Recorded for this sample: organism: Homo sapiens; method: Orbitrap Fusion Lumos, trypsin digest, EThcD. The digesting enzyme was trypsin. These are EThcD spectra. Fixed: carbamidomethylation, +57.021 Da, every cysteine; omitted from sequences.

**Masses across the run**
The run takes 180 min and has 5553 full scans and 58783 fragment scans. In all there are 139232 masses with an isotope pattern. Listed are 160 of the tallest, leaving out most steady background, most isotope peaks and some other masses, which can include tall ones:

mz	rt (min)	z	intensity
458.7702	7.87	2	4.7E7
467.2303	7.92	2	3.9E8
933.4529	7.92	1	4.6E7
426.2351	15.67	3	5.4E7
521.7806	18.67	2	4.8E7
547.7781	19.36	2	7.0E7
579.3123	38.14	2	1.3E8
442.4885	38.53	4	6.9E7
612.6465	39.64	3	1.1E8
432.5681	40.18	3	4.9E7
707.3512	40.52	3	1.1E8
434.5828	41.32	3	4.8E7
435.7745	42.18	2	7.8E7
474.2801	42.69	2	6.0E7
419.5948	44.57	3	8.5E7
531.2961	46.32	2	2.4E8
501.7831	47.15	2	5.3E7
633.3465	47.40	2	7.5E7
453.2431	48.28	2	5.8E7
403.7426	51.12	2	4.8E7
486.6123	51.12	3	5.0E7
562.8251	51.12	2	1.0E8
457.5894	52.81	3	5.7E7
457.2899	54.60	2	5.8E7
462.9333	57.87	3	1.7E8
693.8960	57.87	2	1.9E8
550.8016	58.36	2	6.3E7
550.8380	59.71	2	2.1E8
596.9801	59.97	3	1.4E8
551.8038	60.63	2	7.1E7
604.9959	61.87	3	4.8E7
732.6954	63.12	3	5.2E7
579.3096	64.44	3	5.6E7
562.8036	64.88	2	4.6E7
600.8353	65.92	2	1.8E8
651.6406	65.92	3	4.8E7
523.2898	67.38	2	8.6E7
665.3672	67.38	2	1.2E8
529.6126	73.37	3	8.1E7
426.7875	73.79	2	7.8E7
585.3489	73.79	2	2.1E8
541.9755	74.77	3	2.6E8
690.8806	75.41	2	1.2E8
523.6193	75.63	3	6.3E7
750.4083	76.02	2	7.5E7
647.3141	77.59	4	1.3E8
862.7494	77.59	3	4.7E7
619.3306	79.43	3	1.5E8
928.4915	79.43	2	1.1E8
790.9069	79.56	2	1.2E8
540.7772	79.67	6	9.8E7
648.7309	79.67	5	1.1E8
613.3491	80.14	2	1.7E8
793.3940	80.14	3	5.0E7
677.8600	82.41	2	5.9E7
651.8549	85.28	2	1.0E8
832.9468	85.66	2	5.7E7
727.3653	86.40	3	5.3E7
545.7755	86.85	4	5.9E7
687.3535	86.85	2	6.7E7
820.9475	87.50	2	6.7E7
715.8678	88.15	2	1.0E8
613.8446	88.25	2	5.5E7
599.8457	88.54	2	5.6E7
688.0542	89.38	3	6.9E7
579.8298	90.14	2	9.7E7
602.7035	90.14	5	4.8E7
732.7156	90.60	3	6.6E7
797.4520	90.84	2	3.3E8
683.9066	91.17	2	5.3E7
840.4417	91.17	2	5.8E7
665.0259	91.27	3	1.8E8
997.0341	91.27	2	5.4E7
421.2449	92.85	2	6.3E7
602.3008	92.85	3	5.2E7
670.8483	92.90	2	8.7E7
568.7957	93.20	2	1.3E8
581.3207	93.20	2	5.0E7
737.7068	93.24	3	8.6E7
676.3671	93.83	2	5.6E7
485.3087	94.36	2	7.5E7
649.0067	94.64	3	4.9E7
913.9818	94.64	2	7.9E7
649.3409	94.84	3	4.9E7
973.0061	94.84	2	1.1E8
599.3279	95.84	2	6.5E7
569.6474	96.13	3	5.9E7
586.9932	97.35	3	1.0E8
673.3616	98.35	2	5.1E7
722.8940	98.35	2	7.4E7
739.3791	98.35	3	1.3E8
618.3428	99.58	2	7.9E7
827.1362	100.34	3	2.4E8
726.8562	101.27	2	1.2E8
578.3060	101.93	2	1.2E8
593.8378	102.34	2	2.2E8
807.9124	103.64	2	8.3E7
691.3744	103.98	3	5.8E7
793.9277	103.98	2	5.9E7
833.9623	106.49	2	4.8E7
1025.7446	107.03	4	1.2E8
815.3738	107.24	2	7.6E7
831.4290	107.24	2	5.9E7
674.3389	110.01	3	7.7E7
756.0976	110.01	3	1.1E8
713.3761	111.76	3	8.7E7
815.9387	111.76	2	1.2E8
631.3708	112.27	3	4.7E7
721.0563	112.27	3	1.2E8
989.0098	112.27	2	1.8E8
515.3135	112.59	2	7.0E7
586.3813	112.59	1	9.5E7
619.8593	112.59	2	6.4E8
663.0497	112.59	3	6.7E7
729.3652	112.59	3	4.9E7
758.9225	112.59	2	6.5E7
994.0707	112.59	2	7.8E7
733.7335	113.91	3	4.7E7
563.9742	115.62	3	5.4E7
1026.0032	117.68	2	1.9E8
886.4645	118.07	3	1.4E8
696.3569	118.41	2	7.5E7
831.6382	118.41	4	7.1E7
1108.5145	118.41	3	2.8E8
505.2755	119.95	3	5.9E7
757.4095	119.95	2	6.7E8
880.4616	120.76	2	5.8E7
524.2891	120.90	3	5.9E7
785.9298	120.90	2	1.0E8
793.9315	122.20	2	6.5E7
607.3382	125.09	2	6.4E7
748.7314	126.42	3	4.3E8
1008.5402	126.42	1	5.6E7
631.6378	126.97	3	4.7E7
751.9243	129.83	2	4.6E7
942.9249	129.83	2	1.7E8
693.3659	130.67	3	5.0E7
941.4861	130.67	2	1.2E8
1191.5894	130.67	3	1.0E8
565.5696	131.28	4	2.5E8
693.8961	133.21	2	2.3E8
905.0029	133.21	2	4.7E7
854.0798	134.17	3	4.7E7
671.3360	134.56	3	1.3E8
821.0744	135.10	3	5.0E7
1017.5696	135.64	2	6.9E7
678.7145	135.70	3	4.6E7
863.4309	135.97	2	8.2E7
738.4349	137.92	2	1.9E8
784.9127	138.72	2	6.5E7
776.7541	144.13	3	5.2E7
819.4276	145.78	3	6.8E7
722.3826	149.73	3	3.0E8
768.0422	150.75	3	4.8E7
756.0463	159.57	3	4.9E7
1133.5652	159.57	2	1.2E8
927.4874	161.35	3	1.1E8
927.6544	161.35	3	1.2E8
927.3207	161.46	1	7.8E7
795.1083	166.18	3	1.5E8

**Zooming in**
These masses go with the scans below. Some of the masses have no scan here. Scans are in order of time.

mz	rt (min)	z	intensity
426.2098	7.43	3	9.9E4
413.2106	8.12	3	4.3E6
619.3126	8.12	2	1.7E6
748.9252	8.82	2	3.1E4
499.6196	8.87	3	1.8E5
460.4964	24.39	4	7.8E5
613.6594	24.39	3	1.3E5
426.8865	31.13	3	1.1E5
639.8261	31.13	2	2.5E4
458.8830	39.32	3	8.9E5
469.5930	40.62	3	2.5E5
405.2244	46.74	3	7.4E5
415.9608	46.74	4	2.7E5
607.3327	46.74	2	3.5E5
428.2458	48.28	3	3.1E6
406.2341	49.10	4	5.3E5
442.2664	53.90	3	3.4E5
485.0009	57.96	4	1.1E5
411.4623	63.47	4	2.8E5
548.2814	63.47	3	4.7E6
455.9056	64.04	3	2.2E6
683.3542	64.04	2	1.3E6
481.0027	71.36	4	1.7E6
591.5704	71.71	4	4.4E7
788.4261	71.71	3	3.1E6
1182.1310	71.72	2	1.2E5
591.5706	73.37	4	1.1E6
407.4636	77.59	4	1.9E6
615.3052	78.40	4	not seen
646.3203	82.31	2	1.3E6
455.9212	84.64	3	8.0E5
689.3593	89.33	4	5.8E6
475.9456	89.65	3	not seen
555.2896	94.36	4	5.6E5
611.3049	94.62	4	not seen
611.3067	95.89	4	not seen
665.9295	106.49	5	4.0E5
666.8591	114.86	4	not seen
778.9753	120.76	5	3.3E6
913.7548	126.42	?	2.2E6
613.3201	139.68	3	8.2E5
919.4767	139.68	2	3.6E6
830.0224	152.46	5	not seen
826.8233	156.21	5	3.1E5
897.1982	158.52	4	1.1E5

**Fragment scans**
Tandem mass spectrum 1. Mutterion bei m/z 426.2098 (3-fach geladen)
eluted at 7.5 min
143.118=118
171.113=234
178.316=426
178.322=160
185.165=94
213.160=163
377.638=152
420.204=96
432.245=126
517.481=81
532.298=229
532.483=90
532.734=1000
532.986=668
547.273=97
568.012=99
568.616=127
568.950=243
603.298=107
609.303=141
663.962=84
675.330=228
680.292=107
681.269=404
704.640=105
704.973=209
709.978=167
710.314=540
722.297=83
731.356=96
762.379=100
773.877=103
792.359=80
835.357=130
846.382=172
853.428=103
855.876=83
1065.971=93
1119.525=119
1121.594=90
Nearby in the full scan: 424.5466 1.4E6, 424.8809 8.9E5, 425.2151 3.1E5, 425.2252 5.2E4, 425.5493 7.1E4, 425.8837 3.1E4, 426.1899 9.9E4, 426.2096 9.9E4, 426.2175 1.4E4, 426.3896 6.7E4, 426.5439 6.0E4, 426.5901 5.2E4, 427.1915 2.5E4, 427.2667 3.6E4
Suggested sequence: VLSDDQDGKGSR 90%
Ion assignments:
a2: 185.165
b2: 213.160
parent-H2O+++: 420.204
c4: 432.245
y10++: 532.734
c5: 547.273
z6: 603.298
c6: 675.330
z7: 731.356
z8: 846.382
c11: 1119.525

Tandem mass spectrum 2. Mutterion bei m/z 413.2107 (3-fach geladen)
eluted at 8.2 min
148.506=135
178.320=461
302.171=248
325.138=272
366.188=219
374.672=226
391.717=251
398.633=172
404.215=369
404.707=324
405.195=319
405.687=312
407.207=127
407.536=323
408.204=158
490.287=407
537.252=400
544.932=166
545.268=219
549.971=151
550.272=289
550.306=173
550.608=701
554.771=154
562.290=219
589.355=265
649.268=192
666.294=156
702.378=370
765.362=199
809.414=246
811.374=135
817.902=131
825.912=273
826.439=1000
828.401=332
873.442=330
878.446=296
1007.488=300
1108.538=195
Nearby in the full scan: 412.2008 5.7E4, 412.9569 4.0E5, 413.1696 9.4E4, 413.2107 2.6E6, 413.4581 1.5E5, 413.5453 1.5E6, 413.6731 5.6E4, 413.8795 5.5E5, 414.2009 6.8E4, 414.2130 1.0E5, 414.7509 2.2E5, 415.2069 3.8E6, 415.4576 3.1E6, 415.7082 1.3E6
Suggested sequence: NPHNGEVIETK 99%
Ion assignments:
b6++: 325.138
c3: 366.188
b7++: 374.672
parent-H2O+++: 407.207
parent-NH3+++: 407.536
y4: 490.287
c5: 537.252
c10++: 554.771
y10++: 562.290
y5: 589.355
b6: 649.268
c6: 666.294
z6: 702.378
c7: 765.362
z8: 873.442
c8: 878.446
c9: 1007.488
c10: 1108.538

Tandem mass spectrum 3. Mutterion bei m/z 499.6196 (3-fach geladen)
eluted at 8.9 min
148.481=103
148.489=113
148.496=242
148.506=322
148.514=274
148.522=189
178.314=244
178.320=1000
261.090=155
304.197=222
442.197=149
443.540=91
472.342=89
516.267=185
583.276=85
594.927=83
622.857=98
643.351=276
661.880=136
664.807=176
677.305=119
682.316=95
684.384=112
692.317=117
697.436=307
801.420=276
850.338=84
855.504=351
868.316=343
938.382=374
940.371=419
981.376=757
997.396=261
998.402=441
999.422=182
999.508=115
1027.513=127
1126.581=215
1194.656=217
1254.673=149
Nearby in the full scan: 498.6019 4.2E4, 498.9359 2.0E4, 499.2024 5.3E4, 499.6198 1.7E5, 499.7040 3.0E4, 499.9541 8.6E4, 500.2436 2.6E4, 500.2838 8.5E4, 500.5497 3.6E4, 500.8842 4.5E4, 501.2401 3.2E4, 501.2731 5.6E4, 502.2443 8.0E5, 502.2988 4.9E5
Suggested sequence: TGKNPQTGEPVKIK 99%
Ion assignments:
c3: 304.197
c6: 643.351
z12++: 661.880
c13++: 684.384
z6: 697.436
c8: 801.420
z8: 855.504
c10: 1027.513
c11: 1126.581
z11: 1194.656
c12: 1254.673

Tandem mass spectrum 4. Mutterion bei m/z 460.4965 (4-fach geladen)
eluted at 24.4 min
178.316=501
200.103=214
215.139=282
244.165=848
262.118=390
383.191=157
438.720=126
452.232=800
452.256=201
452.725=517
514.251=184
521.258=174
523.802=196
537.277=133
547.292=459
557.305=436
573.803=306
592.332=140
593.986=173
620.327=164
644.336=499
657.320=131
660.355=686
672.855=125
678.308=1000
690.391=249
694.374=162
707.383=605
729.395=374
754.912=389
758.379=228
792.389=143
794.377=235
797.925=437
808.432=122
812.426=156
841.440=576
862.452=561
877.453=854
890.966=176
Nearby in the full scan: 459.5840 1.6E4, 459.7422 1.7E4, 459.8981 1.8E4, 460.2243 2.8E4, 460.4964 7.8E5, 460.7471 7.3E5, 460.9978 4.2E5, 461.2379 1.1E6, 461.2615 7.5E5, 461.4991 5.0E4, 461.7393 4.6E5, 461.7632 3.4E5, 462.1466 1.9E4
Suggested sequence: AHDEVPQRVPTPLHSR 90%
Ion assignments:
z3: 383.191
z9++: 523.802
c10++: 573.803
c12++: 672.855
z6: 694.374
c13++: 729.395
c7: 794.377
c14++: 797.925
c15++: 841.440

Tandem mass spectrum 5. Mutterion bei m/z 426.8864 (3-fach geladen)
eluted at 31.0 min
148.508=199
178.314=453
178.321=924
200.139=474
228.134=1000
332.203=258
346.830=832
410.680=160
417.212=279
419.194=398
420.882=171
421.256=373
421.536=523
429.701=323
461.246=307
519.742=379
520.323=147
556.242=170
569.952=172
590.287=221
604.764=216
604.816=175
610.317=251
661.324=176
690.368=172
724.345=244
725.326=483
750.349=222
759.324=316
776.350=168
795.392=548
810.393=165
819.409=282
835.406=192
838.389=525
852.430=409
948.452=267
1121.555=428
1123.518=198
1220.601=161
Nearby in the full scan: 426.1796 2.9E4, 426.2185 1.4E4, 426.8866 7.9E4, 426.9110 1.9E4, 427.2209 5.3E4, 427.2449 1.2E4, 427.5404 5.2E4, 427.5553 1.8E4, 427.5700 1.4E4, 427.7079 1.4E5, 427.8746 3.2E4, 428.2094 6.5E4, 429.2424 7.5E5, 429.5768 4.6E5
Suggested sequence: SAREEADVFVR 99%
Ion assignments:
c3: 332.203
parent-H2O+++: 420.882
y3: 421.256
b8++: 429.701
c4: 461.246
y4: 520.323
c5: 590.287
c6: 661.324
z6: 690.368
b7: 759.324
c7: 776.350
z7: 819.409
z8: 948.452
c10: 1121.555

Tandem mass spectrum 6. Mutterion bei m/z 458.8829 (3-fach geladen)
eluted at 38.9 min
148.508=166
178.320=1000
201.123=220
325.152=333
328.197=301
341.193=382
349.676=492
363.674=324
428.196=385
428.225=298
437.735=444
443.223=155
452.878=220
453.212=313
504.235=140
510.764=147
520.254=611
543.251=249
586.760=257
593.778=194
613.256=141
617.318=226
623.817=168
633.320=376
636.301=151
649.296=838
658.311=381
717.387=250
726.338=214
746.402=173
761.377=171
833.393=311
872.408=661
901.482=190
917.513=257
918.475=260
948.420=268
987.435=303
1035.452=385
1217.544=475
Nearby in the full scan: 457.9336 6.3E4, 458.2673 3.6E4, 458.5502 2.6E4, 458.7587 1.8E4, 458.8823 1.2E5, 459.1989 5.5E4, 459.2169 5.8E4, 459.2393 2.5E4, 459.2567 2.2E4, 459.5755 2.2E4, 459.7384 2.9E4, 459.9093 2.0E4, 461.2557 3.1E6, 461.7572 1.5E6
Suggested sequence: VSHSDSIEDMVR 99%
Ion assignments:
int(SI): 201.123
y5++: 325.152
c3: 341.193
b7++: 363.674
b8++: 428.196
c4: 428.225
parent-H2O+++: 452.878
parent-H2O+++ M+1: 453.212
z4: 504.235
y4: 520.254
c5: 543.251
z10++: 586.760
b6: 613.256
y5: 649.296
b7: 726.338
z7: 833.393
c8: 872.408
z8: 948.420
c9: 987.435
z9: 1035.452
c11: 1217.544

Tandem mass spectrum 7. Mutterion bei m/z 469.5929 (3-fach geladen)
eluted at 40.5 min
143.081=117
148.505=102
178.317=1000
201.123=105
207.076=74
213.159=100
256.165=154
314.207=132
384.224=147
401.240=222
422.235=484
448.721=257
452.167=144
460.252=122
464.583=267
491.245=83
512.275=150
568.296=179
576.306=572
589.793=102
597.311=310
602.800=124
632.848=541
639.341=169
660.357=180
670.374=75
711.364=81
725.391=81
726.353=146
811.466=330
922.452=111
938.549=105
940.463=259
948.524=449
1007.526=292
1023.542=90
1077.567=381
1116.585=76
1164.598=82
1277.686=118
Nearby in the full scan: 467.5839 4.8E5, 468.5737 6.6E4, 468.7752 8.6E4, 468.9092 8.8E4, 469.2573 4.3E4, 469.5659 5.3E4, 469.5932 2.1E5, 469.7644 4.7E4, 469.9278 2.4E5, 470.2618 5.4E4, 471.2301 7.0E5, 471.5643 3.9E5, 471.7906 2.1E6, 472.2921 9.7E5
Suggested sequence: AAIQAPIEHESLK 99%
Ion assignments:
b2: 143.081
int(SL): 201.123
b3: 256.165
b4: 384.224
y11+++: 422.235
z4: 460.252
y9++: 512.275
z10++: 568.296
y10++: 576.306
z5: 597.311
y11++: 632.848
c12++: 639.341
z12++: 660.357
z6: 726.353
c8: 811.466
c9: 948.524
z9: 1007.526
y9: 1023.542
c10: 1077.567
c11: 1164.598
c12: 1277.686

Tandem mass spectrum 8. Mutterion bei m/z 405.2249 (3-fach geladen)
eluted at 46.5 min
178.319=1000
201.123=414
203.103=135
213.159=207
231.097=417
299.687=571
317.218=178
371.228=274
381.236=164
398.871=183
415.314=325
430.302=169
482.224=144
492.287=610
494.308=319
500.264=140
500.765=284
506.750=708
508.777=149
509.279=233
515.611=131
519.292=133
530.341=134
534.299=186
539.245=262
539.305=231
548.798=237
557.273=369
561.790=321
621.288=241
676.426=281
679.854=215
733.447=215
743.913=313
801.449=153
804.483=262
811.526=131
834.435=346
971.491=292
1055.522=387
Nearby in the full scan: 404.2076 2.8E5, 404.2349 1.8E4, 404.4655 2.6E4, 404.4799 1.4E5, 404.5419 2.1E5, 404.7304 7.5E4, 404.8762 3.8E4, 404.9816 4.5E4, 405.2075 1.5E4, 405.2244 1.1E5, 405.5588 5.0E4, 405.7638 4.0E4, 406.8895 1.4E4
Suggested sequence: TEYAGVVPHLK 99%
Ion assignments:
a2: 203.103
b2: 231.097
z3: 381.236
c4: 482.224
y9++: 492.287
y4: 494.308
c5: 539.245
z10++: 548.798
b6: 621.288
z6: 676.426
z7: 733.447
z8: 804.483
c8: 834.435
c9: 971.491

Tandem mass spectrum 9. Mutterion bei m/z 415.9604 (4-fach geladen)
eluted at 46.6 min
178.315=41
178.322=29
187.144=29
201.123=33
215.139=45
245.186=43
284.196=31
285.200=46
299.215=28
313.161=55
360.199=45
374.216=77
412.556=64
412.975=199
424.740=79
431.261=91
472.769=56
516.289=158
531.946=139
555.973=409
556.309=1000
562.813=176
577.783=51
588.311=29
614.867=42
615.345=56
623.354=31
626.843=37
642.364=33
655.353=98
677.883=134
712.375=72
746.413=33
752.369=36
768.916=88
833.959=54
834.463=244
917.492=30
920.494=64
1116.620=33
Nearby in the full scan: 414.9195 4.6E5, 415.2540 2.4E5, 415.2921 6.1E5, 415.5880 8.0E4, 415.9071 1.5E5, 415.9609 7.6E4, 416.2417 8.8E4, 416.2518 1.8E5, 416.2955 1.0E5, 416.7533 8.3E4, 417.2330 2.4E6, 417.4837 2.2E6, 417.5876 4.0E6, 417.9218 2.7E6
Suggested sequence: QALDKHGFDAAFGGAR 90%
Ion assignments:
y4: 360.199
b5: 556.309
b11++: 577.783
c15++: 752.369

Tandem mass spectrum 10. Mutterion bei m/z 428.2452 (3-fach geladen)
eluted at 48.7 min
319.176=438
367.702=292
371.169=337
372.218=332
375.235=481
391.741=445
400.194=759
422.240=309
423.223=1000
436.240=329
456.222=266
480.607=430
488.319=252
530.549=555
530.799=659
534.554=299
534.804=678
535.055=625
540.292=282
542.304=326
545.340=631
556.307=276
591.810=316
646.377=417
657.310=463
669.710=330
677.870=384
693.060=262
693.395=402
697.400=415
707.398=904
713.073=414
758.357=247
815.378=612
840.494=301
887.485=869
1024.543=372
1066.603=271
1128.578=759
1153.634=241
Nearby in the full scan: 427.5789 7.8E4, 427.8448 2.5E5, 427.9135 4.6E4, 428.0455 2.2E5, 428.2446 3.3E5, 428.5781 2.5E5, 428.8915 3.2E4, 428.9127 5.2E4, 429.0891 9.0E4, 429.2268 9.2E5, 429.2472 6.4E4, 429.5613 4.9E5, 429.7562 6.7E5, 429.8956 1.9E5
Suggested sequence: AFHALPPLTTSK 99%
Ion assignments:
z3: 319.176
b7++: 367.702
y7++: 372.218
parent-H2O+++: 422.240
y4: 436.240
b5: 540.292
c5-H: 556.307
y6: 646.377
z8: 840.494
c10: 1066.603
c11: 1153.634

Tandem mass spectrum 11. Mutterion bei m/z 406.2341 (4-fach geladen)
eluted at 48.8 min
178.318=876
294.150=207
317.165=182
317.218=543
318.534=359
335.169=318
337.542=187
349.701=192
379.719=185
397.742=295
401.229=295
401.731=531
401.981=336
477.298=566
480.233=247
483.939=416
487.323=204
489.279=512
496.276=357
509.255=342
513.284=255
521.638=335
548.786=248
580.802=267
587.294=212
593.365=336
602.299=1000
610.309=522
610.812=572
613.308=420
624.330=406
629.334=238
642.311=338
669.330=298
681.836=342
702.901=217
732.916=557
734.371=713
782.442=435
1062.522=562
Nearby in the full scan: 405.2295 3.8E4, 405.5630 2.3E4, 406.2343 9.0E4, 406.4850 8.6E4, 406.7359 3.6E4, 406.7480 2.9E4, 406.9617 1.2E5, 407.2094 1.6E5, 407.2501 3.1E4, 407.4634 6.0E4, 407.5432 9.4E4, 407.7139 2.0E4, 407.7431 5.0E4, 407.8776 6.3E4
Suggested sequence: GVRPDTAPALAELRR 60% or anything else 40%
Ion assignments:
parent-H2O++++: 401.731
parent-NH3++++: 401.981
z13+++: 483.939
y13+++: 489.279
b12-H2O++: 580.802
c14++: 732.916

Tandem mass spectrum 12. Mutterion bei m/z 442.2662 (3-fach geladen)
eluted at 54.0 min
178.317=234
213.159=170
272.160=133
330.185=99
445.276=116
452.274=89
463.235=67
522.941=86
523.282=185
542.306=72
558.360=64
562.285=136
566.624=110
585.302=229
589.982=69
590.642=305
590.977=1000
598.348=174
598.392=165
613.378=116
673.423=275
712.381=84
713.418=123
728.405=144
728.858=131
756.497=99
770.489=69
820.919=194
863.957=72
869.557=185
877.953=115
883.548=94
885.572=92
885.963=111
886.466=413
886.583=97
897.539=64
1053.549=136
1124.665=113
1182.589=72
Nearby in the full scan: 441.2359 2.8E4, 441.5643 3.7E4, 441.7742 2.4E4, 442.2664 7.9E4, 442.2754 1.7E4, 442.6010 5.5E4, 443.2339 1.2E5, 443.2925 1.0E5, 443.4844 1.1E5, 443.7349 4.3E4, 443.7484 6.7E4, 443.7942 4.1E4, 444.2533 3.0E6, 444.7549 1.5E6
Suggested sequence: IKPLEDALVQAK 99%
Ion assignments:
y4: 445.276
y10++: 542.306
y5: 558.360
c5: 598.392
z6: 613.378
c6: 713.418
z7: 728.405
c8: 897.539
c10: 1124.665

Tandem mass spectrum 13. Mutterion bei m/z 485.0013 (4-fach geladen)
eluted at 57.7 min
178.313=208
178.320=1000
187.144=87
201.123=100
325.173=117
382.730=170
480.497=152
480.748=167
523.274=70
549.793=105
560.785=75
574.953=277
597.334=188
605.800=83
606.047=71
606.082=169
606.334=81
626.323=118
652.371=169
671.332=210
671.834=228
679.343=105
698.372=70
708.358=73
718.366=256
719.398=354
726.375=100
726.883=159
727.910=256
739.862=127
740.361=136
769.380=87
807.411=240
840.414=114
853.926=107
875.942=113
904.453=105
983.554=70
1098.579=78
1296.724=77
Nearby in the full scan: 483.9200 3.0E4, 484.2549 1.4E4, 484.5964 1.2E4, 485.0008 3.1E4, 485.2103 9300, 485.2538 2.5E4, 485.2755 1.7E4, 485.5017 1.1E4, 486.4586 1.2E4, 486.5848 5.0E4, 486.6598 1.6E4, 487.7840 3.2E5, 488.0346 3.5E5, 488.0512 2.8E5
Suggested sequence: TIDIHTATIDAVM(ox)TPHGK 99%
Ion assignments:
a2: 187.144
z3: 325.173
parent-H2O++++: 480.497
parent-NH3++++: 480.748
z5: 523.274
c10++: 549.793
y16+++: 574.953
c5: 597.334
z13++: 671.332
z13++ M+1: 671.834
y13++: 679.343
c13++: 708.358
z14++: 739.862
z14++ M+1: 740.361
z7: 769.380
c15++: 807.411
z8: 840.414
c16++: 875.942
c17++: 904.453
c9: 983.554
c10: 1098.579

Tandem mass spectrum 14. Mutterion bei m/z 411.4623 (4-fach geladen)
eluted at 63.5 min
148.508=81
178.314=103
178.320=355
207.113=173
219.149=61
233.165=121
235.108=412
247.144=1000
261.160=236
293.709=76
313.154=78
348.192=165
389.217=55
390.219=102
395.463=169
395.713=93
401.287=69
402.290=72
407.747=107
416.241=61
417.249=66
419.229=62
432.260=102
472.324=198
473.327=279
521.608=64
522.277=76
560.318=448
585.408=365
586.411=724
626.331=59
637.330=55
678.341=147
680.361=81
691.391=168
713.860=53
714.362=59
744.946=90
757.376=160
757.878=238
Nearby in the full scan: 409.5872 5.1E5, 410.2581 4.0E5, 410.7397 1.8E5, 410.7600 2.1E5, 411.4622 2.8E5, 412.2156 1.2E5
Suggested sequence: M(ox)LDVAEHYLHIASK 90%
Ion assignments:
parent-CH4SO++++: 395.463
parent-CH4SO++++ M+1: 395.713
y7++: 416.241
z11++: 626.331
c11++: 678.341
c12++: 713.860
c12++ M+1: 714.362
c13++: 757.376
c13++ M+1: 757.878

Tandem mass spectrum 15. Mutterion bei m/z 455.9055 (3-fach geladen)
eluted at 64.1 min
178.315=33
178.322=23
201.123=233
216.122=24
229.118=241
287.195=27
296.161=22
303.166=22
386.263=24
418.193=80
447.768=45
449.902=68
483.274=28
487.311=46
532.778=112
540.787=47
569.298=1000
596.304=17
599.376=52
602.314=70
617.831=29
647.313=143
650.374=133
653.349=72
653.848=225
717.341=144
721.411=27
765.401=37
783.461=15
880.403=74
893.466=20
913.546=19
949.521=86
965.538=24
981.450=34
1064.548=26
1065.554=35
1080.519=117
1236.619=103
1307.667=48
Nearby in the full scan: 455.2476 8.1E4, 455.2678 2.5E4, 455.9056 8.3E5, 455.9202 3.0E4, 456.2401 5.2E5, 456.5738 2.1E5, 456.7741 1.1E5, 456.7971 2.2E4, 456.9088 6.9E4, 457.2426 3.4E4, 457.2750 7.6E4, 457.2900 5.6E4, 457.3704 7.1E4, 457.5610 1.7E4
Suggested sequence: DLGDAIDYTVRK 99%
Ion assignments:
a2: 201.123
b2: 229.118
z2: 287.195
c3: 303.166
z3: 386.263
c4: 418.193
parent-H2O+++: 449.902
y8++: 483.274
z4: 487.311
z9++: 532.778
y9++: 540.787
y10++: 569.298
c6: 602.314
z11++: 617.831
z5: 650.374
c7: 717.341
z6: 765.401
c8: 880.403
z8: 949.521
y8: 965.538
c9: 981.450
z9: 1064.548
z9+H: 1065.554
c10: 1080.519
c11: 1236.619

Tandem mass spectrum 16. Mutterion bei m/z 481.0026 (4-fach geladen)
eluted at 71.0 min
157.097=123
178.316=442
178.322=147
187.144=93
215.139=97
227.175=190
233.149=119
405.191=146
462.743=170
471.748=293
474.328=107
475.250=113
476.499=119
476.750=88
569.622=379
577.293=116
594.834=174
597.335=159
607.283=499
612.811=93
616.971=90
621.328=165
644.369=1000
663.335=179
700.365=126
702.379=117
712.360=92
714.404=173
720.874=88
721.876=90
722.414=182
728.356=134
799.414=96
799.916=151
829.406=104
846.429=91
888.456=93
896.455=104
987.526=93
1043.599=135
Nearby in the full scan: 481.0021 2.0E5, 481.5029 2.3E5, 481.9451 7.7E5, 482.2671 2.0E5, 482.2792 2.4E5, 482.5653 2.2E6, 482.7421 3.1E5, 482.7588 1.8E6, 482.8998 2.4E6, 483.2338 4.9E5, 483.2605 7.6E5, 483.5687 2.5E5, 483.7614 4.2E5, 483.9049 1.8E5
Against scan 13, this peptide measures about 15.99 Da lighter. Recurring here: scan 13's c5. Moved by the same mass, divided by the ion's charge: scan 13's c13++ to 700.365, c15++ to 799.414, c17++ to 896.455, y16+++ to 569.622, z13++ to 663.335.
Suggested sequence: TIDIHTATIDAVMTPHGK 90%
Ion assignments:
a2: 187.144
b2: 215.139
parent-H2O++++: 476.499
parent-H2O++++ M+1: 476.750
y16+++: 569.622
z11++: 577.293
c5: 597.335
z12++: 612.811
z13++: 663.335
c13++: 700.365
c15++: 799.414
c15++ M+1: 799.916
c17++: 896.455

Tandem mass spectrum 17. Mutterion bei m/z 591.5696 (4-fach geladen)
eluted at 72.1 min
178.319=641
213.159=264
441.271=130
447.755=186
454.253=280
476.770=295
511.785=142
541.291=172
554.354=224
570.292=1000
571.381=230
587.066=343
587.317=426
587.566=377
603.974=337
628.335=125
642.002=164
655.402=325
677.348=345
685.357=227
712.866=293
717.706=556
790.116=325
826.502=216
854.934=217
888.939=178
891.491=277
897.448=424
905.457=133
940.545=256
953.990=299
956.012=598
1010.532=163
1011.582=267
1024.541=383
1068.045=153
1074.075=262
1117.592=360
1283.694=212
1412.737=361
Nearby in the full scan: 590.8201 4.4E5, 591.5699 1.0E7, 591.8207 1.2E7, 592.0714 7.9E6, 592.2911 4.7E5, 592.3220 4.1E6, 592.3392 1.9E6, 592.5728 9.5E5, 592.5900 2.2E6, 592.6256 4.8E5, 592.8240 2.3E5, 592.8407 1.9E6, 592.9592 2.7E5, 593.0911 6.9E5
Suggested sequence: IVDLLTPGNANASEQLKEHVSK 99%
Ion assignments:
b2: 213.159
b4: 441.271
z4: 454.253
z8++: 476.770
z9++: 541.291
b5: 554.354
y16+++: 570.292
c5: 571.381
parent-H2O++++: 587.066
parent-NH3++++: 587.317
parent-NH3++++ M+1: 587.566
y17+++: 603.974
y11++: 628.335
b6: 655.402
z12++: 677.348
y12++: 685.357
z13++: 712.866
y20+++: 717.706
c8: 826.502
y16++: 854.934
c17++: 891.491
z17++: 897.448
y17++: 905.457
c9: 940.545
z18++: 953.990
c18++: 956.012
z19++: 1010.532
c10: 1011.582
c19++: 1024.541
z20++: 1068.045
c20++: 1074.075
c21++: 1117.592
c13: 1283.694
c14: 1412.737

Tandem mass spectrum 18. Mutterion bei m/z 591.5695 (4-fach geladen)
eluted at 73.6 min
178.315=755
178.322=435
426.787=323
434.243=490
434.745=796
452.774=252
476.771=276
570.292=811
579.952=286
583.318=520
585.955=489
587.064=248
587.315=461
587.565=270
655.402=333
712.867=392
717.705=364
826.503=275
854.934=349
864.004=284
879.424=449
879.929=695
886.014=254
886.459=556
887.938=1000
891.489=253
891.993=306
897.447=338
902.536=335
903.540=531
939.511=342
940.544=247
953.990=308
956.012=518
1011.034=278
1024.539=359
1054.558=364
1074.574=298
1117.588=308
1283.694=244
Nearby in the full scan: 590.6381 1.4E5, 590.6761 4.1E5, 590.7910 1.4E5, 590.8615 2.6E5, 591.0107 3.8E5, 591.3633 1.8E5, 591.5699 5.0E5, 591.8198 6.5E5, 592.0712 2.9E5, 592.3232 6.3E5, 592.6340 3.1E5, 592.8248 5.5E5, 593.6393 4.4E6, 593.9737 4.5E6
Same precursor as scan 17, but 2 min later. Shared peaks include that scan's c21++, y16++, y16+++, y20+++, z8++, z13++, z17++ and z18++.
Suggested sequence: IVDLLTPGNANASEQLKEHVSK 99%
Ion assignments:
z8++: 476.771
y16+++: 570.292
parent-H2O++++: 587.064
parent-NH3++++: 587.315
parent-NH3++++ M+1: 587.565
b6: 655.402
z13++: 712.867
y20+++: 717.705
c8: 826.503
y16++: 854.934
c17++: 891.489
c17++ M+1: 891.993
z17++: 897.447
c9: 940.544
z18++: 953.990
c18++: 956.012
c19++: 1024.539
c21++: 1117.588
c13: 1283.694

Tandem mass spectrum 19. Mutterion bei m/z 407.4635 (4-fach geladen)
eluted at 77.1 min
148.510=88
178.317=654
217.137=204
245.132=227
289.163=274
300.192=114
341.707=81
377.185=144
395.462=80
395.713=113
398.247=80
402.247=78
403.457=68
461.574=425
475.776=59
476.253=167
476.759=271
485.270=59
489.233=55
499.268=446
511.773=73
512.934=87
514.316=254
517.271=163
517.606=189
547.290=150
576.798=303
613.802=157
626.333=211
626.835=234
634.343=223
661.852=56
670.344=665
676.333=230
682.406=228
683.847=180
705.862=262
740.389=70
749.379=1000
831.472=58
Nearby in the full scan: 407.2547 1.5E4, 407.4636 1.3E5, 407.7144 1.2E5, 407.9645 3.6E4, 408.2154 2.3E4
Compared with scan 14, the neutral mass is about 16.00 Da lighter. Shared peaks include scan 14's z11++. Shifted by that mass, divided by the ion's charge: scan 14's c11++ to 670.344, c12++ to 705.862, c13++ to 749.379.
Suggested sequence: MLDVAEHYLHIASK 99%
Ion assignments:
a2: 217.137
b2: 245.132
z3: 289.163
c3: 377.185
z4: 402.247
y12+++: 461.574
c4: 476.253
z8++: 476.759
y13+++: 499.268
c5: 547.290
z10++: 576.798
c10++: 613.802
z11++: 626.333
z11++ M+1: 626.835
y11++: 634.343
c11++: 670.344
c6: 676.333
z12++: 683.847
c12++: 705.862
z13++: 740.389
c13++: 749.379
y7: 831.472

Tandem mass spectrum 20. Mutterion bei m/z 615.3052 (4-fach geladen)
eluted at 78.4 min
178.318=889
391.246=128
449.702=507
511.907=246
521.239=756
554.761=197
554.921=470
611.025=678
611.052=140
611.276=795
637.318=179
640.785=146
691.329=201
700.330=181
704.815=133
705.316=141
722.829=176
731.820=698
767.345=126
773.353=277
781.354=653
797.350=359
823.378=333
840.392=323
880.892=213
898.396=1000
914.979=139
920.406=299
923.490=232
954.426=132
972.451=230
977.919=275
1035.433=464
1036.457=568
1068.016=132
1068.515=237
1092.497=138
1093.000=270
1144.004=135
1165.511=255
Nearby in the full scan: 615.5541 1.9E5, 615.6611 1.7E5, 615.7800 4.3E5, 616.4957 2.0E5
Suggested sequence: LKEAGAEITTGEDWIELNM(ox)HGK 60% or anything else 40%
Ion assignments:
parent-NH3++++: 611.052
z19+++: 691.329
y12++: 722.829
y13++: 773.353
z17++: 972.451
c19++: 1068.016
c19++ M+1: 1068.515
Further peaks fit a co-eluting peptide: GSDLYFDRHDGQAVTCDDFIK (4+, m/z 615.53): y5 637.318, y6 797.350, y7 898.396, b8 954.426

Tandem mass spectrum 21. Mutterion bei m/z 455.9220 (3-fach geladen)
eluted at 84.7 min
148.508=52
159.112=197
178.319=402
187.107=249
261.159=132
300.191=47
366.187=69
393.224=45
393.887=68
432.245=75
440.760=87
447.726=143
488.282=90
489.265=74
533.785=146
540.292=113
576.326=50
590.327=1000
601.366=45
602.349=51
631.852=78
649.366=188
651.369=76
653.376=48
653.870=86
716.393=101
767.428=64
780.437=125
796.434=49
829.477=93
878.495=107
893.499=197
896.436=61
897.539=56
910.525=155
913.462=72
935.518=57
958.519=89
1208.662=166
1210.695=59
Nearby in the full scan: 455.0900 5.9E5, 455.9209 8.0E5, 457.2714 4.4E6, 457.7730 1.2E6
Suggested sequence: SVIDGLNLELHR 99%
Ion assignments:
a2: 159.112
b2: 187.107
b3: 300.191
y10+++: 393.887
c4: 432.245
c5: 489.265
y9++: 533.785
y10++: 590.327
c6: 602.349
z11++: 631.852
z5: 651.369
c7: 716.393
c8: 829.477
z7: 878.495
z8: 935.518
c9: 958.519
c11: 1208.662

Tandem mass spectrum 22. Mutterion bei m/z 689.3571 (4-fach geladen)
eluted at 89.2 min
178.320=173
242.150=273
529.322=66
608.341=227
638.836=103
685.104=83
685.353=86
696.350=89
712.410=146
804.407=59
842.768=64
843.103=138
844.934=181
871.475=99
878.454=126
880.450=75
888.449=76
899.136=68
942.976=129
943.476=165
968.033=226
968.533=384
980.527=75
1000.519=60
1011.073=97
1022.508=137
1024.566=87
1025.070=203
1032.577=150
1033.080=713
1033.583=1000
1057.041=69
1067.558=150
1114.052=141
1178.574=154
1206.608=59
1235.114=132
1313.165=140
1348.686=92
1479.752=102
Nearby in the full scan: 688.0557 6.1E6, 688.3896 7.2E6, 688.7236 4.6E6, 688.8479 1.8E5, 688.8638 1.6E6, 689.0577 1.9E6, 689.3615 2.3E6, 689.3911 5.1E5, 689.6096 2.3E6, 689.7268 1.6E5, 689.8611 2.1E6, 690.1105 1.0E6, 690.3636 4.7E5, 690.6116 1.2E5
Suggested sequence: VEVRPNGPNSTPVDLYEQVDELRK 99%
Ion assignments:
z4: 529.322
z10++: 638.836
parent-NH3++++: 685.104
parent-NH3++++ M+1: 685.353
z11++: 696.350
c6: 712.410
z21+++: 804.407
y22+++: 842.768
y22+++ M+1: 843.103
z14++: 844.934
z7: 871.475
c16++: 878.454
z23+++: 880.450
z15++: 888.449
c17++: 942.976
c17++ M+1: 943.476
c9: 980.527
z8: 1000.519
z18++: 1022.508
c10: 1067.558
c20++: 1114.052
c21++: 1178.574
c22++: 1235.114
c23++: 1313.165
c14: 1479.752

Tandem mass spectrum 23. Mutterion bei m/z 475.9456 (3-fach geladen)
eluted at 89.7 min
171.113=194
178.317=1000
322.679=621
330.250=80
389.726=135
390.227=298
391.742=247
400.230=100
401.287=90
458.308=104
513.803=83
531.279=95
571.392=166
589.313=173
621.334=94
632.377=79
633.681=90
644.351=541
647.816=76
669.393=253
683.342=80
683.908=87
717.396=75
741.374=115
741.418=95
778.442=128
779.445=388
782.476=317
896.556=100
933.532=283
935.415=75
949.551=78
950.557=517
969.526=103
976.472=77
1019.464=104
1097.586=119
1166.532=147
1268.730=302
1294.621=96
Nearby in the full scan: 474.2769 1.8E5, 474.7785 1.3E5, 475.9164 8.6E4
Suggested sequence: LKAAGIDIPFPQR 99%
Ion assignments:
int(GI): 171.113
y5++: 322.679
c3: 330.250
b8++: 391.742
y3: 400.230
c4: 401.287
c5: 458.308
b10++: 513.803
z4: 531.279
c6: 571.392
y5: 644.351
b7: 669.393
z6: 741.418
b8: 782.476
c9: 896.556
z8: 969.526
z10: 1097.586
c12: 1268.730

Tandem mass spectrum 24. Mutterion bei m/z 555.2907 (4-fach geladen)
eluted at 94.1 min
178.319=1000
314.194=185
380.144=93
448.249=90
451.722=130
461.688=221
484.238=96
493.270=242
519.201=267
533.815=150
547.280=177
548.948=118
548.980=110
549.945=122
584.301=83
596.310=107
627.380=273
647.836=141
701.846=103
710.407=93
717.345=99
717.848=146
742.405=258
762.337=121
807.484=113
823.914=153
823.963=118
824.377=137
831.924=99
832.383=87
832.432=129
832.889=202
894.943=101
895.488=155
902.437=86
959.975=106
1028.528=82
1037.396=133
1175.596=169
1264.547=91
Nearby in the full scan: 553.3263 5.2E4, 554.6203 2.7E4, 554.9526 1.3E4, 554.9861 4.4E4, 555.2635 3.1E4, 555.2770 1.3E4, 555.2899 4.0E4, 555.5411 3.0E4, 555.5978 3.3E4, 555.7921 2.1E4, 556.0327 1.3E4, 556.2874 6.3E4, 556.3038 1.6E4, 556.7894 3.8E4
Suggested sequence: IPFGVHICSFEEKPPYGIK 80% or IPFGVHLCSFEEKPPYGIK 10%
Ion assignments under the best match:
z10++: 596.310
y11++: 647.836
c12++: 717.345
c12++ M+1: 717.848
c16++: 959.975
c9: 1028.528
c10: 1175.596

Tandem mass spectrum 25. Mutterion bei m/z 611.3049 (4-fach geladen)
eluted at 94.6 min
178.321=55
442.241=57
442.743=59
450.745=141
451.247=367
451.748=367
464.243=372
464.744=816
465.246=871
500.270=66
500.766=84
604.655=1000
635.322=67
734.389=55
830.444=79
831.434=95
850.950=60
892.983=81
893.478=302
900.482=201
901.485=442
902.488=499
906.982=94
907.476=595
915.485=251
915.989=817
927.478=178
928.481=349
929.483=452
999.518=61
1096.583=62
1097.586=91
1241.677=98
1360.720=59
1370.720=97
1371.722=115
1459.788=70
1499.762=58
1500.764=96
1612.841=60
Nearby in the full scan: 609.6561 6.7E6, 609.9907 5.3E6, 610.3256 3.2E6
Suggested sequence: LKEAGAEITTGEDWIELNMHGK 60% or anything else 40%
Ion assignments: none

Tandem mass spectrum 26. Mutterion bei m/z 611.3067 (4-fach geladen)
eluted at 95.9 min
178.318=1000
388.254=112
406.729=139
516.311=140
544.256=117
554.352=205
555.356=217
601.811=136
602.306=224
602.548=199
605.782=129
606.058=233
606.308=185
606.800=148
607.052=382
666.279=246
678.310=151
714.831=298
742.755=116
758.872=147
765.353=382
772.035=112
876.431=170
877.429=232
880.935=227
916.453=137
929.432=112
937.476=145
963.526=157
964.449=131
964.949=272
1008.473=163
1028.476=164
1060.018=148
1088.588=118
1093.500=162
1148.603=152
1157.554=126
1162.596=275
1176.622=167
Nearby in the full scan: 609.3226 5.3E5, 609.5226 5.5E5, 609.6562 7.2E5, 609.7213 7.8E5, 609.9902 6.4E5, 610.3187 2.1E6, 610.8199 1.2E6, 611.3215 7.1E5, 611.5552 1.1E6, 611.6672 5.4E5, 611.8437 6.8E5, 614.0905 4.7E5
Suggested sequence: LKEAGAEITTGEDWIELNMHGK 90%
Ion assignments:
c3: 388.254
b8++: 406.729
c5: 516.311
y14+++: 544.256
parent-H2O++++: 606.800
parent-H2O++++ M+1: 607.052
z11++: 678.310
y12++: 714.831
y13++: 765.353
c16++: 880.935
c17++: 937.476
z17++: 964.449
z17++ M+1: 964.949
z19++: 1028.476
c19++: 1060.018
c11: 1088.588

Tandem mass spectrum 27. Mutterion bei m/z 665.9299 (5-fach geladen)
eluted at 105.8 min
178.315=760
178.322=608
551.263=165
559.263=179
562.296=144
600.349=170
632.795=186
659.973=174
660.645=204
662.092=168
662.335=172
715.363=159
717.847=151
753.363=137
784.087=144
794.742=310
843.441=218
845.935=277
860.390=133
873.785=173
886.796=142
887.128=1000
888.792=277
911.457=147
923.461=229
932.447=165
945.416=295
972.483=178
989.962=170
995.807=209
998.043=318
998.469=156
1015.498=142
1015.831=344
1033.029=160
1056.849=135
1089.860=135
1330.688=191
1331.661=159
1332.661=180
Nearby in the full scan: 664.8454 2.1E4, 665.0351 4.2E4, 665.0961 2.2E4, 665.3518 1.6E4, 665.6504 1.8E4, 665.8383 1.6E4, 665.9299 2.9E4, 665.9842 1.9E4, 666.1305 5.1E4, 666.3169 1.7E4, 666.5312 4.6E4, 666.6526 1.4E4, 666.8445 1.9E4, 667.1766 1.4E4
Suggested sequence: HQEFRDDRYVAAMNLDGYGTTHLLYLAR 90%
Ion assignments:
c8++: 551.263
c4: 559.263
c9++: 632.795
c5: 715.363
c11++: 717.847
c12++: 753.363
z21+++: 794.742
z15++: 845.935
z16++: 911.457
z24+++: 923.461
c15++: 932.447
c7: 945.416
z25+++: 972.483
c16++: 989.962
z26+++: 1015.498
z26+++ M+1: 1015.831
c27+++: 1056.849

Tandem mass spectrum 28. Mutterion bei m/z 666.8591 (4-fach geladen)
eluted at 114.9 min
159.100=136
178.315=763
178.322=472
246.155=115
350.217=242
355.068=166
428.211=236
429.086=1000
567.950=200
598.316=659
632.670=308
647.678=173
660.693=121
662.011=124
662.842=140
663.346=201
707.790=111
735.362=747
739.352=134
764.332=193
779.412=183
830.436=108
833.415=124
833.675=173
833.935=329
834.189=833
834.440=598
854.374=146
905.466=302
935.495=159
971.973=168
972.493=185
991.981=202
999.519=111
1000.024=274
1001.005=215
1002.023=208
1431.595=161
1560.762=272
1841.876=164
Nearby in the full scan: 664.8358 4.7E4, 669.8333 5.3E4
Suggested sequence: unassigned

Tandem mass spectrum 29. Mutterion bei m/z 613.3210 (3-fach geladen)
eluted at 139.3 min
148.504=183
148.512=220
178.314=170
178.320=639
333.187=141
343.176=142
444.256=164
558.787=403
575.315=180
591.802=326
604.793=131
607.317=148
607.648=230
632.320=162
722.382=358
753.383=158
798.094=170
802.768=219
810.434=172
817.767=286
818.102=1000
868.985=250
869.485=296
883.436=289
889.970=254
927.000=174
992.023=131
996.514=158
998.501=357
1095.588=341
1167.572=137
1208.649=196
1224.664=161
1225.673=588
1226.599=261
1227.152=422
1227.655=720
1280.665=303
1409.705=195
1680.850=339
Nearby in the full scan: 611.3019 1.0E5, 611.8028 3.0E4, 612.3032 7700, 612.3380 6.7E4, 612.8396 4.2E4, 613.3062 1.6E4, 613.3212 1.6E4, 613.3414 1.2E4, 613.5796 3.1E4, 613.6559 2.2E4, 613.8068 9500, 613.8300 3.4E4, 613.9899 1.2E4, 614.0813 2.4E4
Suggested sequence: AQQVDFTVNIFEIGTR 90%
Ion assignments:
y3: 333.187
c4: 444.256
y5: 575.315
parent-H2O+++: 607.317
parent-NH3+++: 607.648
y6: 722.382
c11: 1280.665
c12: 1409.705
c15: 1680.850

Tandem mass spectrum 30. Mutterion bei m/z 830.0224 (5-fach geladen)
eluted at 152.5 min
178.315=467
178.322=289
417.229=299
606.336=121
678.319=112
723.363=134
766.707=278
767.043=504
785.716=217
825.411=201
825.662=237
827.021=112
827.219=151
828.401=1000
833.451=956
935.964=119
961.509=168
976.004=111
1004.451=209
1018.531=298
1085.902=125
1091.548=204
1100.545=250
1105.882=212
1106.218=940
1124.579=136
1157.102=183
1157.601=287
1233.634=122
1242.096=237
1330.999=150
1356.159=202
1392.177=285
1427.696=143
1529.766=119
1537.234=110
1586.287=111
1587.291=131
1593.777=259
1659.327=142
Suggested sequence: DDFSQNGLHPQVRPSALPFEIEGQHLVLIDDVLM(ox)SGR 60% or anything else 40%
Ion assignments:
c12++: 678.319
c29+++: 1085.902
y11: 1233.634
b25-NH3++: 1392.177

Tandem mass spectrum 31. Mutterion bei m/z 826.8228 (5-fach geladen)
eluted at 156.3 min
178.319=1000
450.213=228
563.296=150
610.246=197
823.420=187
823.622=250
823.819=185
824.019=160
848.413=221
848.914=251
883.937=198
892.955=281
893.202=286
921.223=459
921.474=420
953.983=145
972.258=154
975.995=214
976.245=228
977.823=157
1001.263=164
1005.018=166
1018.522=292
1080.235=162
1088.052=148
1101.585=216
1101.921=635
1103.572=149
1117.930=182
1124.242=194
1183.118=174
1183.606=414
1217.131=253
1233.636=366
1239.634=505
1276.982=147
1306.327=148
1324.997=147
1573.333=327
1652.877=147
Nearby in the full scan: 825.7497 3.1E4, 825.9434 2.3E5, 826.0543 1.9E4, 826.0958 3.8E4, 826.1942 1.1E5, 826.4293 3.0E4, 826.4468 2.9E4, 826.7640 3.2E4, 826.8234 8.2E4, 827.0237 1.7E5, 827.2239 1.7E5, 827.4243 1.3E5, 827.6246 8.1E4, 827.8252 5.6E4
Suggested sequence: DDFSQNGLHPQVRPSALPFEIEGQHLVLIDDVLMSGR 90%
Ion assignments:
y4: 450.213
y5: 563.296
c5: 610.246
parent-NH3^5: 823.420
parent-NH3^5 M+1: 823.622
parent-NH3^5 M+2: 823.819
parent-NH3^5 M+3: 824.019
c15++: 848.413
c15++ M+1: 848.914
c16++: 883.937
z10+H: 1103.572
c30+++: 1124.242
z21++: 1183.118
c21++: 1183.606
c34+++: 1276.982
c36+++: 1324.997
y15: 1652.877

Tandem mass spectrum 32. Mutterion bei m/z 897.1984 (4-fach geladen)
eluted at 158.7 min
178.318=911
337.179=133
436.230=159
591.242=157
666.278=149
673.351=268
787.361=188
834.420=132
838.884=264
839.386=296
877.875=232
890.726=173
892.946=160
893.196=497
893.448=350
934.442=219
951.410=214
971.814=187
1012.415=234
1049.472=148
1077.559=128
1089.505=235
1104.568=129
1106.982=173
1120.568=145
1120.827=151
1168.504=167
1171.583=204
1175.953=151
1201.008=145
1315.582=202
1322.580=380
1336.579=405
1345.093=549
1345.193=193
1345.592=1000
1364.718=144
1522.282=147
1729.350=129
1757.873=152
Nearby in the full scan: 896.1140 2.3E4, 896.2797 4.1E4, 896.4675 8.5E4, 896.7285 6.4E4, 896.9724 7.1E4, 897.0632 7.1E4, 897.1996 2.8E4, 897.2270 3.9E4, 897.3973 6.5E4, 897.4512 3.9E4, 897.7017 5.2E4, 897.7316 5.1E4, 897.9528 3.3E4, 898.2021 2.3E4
Suggested sequence: GYPIEQLAEKSDYLETCYLLLNGELPTAEQK 60% or anything else 40%
Ion assignments:
y6++: 337.179
y6: 673.351
parent-NH3++++: 892.946
parent-NH3++++ M+1: 893.196
parent-NH3++++ M+2: 893.448
c18++: 1089.505
z30+++: 1171.583
Further peaks fit a co-eluting peptide: NDFVDPVFSDPTWGVSDQDMFNR (3+, m/z 896.73): y3 436.230, b5 591.242, b7 787.361, y8 1012.415, y10 1168.504

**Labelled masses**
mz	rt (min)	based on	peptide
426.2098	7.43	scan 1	VLSDDQDGKGSR
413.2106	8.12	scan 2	NPHNGEVIETK
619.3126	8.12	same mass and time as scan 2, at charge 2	NPHNGEVIETK
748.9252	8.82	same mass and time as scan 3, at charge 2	TGKNPQTGEPVKIK
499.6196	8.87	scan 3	TGKNPQTGEPVKIK
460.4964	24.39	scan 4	AHDEVPQRVPTPLHSR
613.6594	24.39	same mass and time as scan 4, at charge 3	AHDEVPQRVPTPLHSR
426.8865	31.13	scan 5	SAREEADVFVR
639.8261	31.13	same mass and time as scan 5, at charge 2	SAREEADVFVR
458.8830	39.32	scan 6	VSHSDSIEDMVR
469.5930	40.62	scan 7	AAIQAPIEHESLK
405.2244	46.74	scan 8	TEYAGVVPHLK
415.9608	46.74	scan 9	QALDKHGFDAAFGGAR
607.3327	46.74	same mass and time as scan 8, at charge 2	TEYAGVVPHLK
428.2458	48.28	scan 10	AFHALPPLTTSK
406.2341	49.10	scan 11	GVRPDTAPALAELRR (uncertain)
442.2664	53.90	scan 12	IKPLEDALVQAK
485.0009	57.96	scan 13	TIDIHTATIDAVM(ox)TPHGK
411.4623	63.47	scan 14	M(ox)LDVAEHYLHIASK
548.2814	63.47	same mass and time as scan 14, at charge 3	M(ox)LDVAEHYLHIASK
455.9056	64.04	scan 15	DLGDAIDYTVRK
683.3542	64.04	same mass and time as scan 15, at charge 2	DLGDAIDYTVRK
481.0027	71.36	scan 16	TIDIHTATIDAVMTPHGK
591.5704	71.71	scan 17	IVDLLTPGNANASEQLKEHVSK
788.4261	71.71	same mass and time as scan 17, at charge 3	IVDLLTPGNANASEQLKEHVSK
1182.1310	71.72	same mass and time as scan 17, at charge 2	IVDLLTPGNANASEQLKEHVSK
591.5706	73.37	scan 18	IVDLLTPGNANASEQLKEHVSK
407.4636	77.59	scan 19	MLDVAEHYLHIASK
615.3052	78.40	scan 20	LKEAGAEITTGEDWIELNM(ox)HGK (uncertain)
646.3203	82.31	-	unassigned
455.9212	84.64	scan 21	SVIDGLNLELHR
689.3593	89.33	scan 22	VEVRPNGPNSTPVDLYEQVDELRK
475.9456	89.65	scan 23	LKAAGIDIPFPQR
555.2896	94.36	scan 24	IPFGVHICSFEEKPPYGIK (I or L uncertain)
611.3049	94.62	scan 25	LKEAGAEITTGEDWIELNMHGK (uncertain)
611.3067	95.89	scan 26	LKEAGAEITTGEDWIELNMHGK
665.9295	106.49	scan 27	HQEFRDDRYVAAMNLDGYGTTHLLYLAR
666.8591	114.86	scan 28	unassigned
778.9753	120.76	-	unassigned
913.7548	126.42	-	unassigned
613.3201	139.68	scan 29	AQQVDFTVNIFEIGTR
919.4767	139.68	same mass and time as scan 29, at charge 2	AQQVDFTVNIFEIGTR
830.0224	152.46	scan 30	DDFSQNGLHPQVRPSALPFEIEGQHLVLIDDVLM(ox)SGR (uncertain)
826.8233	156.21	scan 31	DDFSQNGLHPQVRPSALPFEIEGQHLVLIDDVLMSGR
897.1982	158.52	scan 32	GYPIEQLAEKSDYLETCYLLLNGELPTAEQK (uncertain)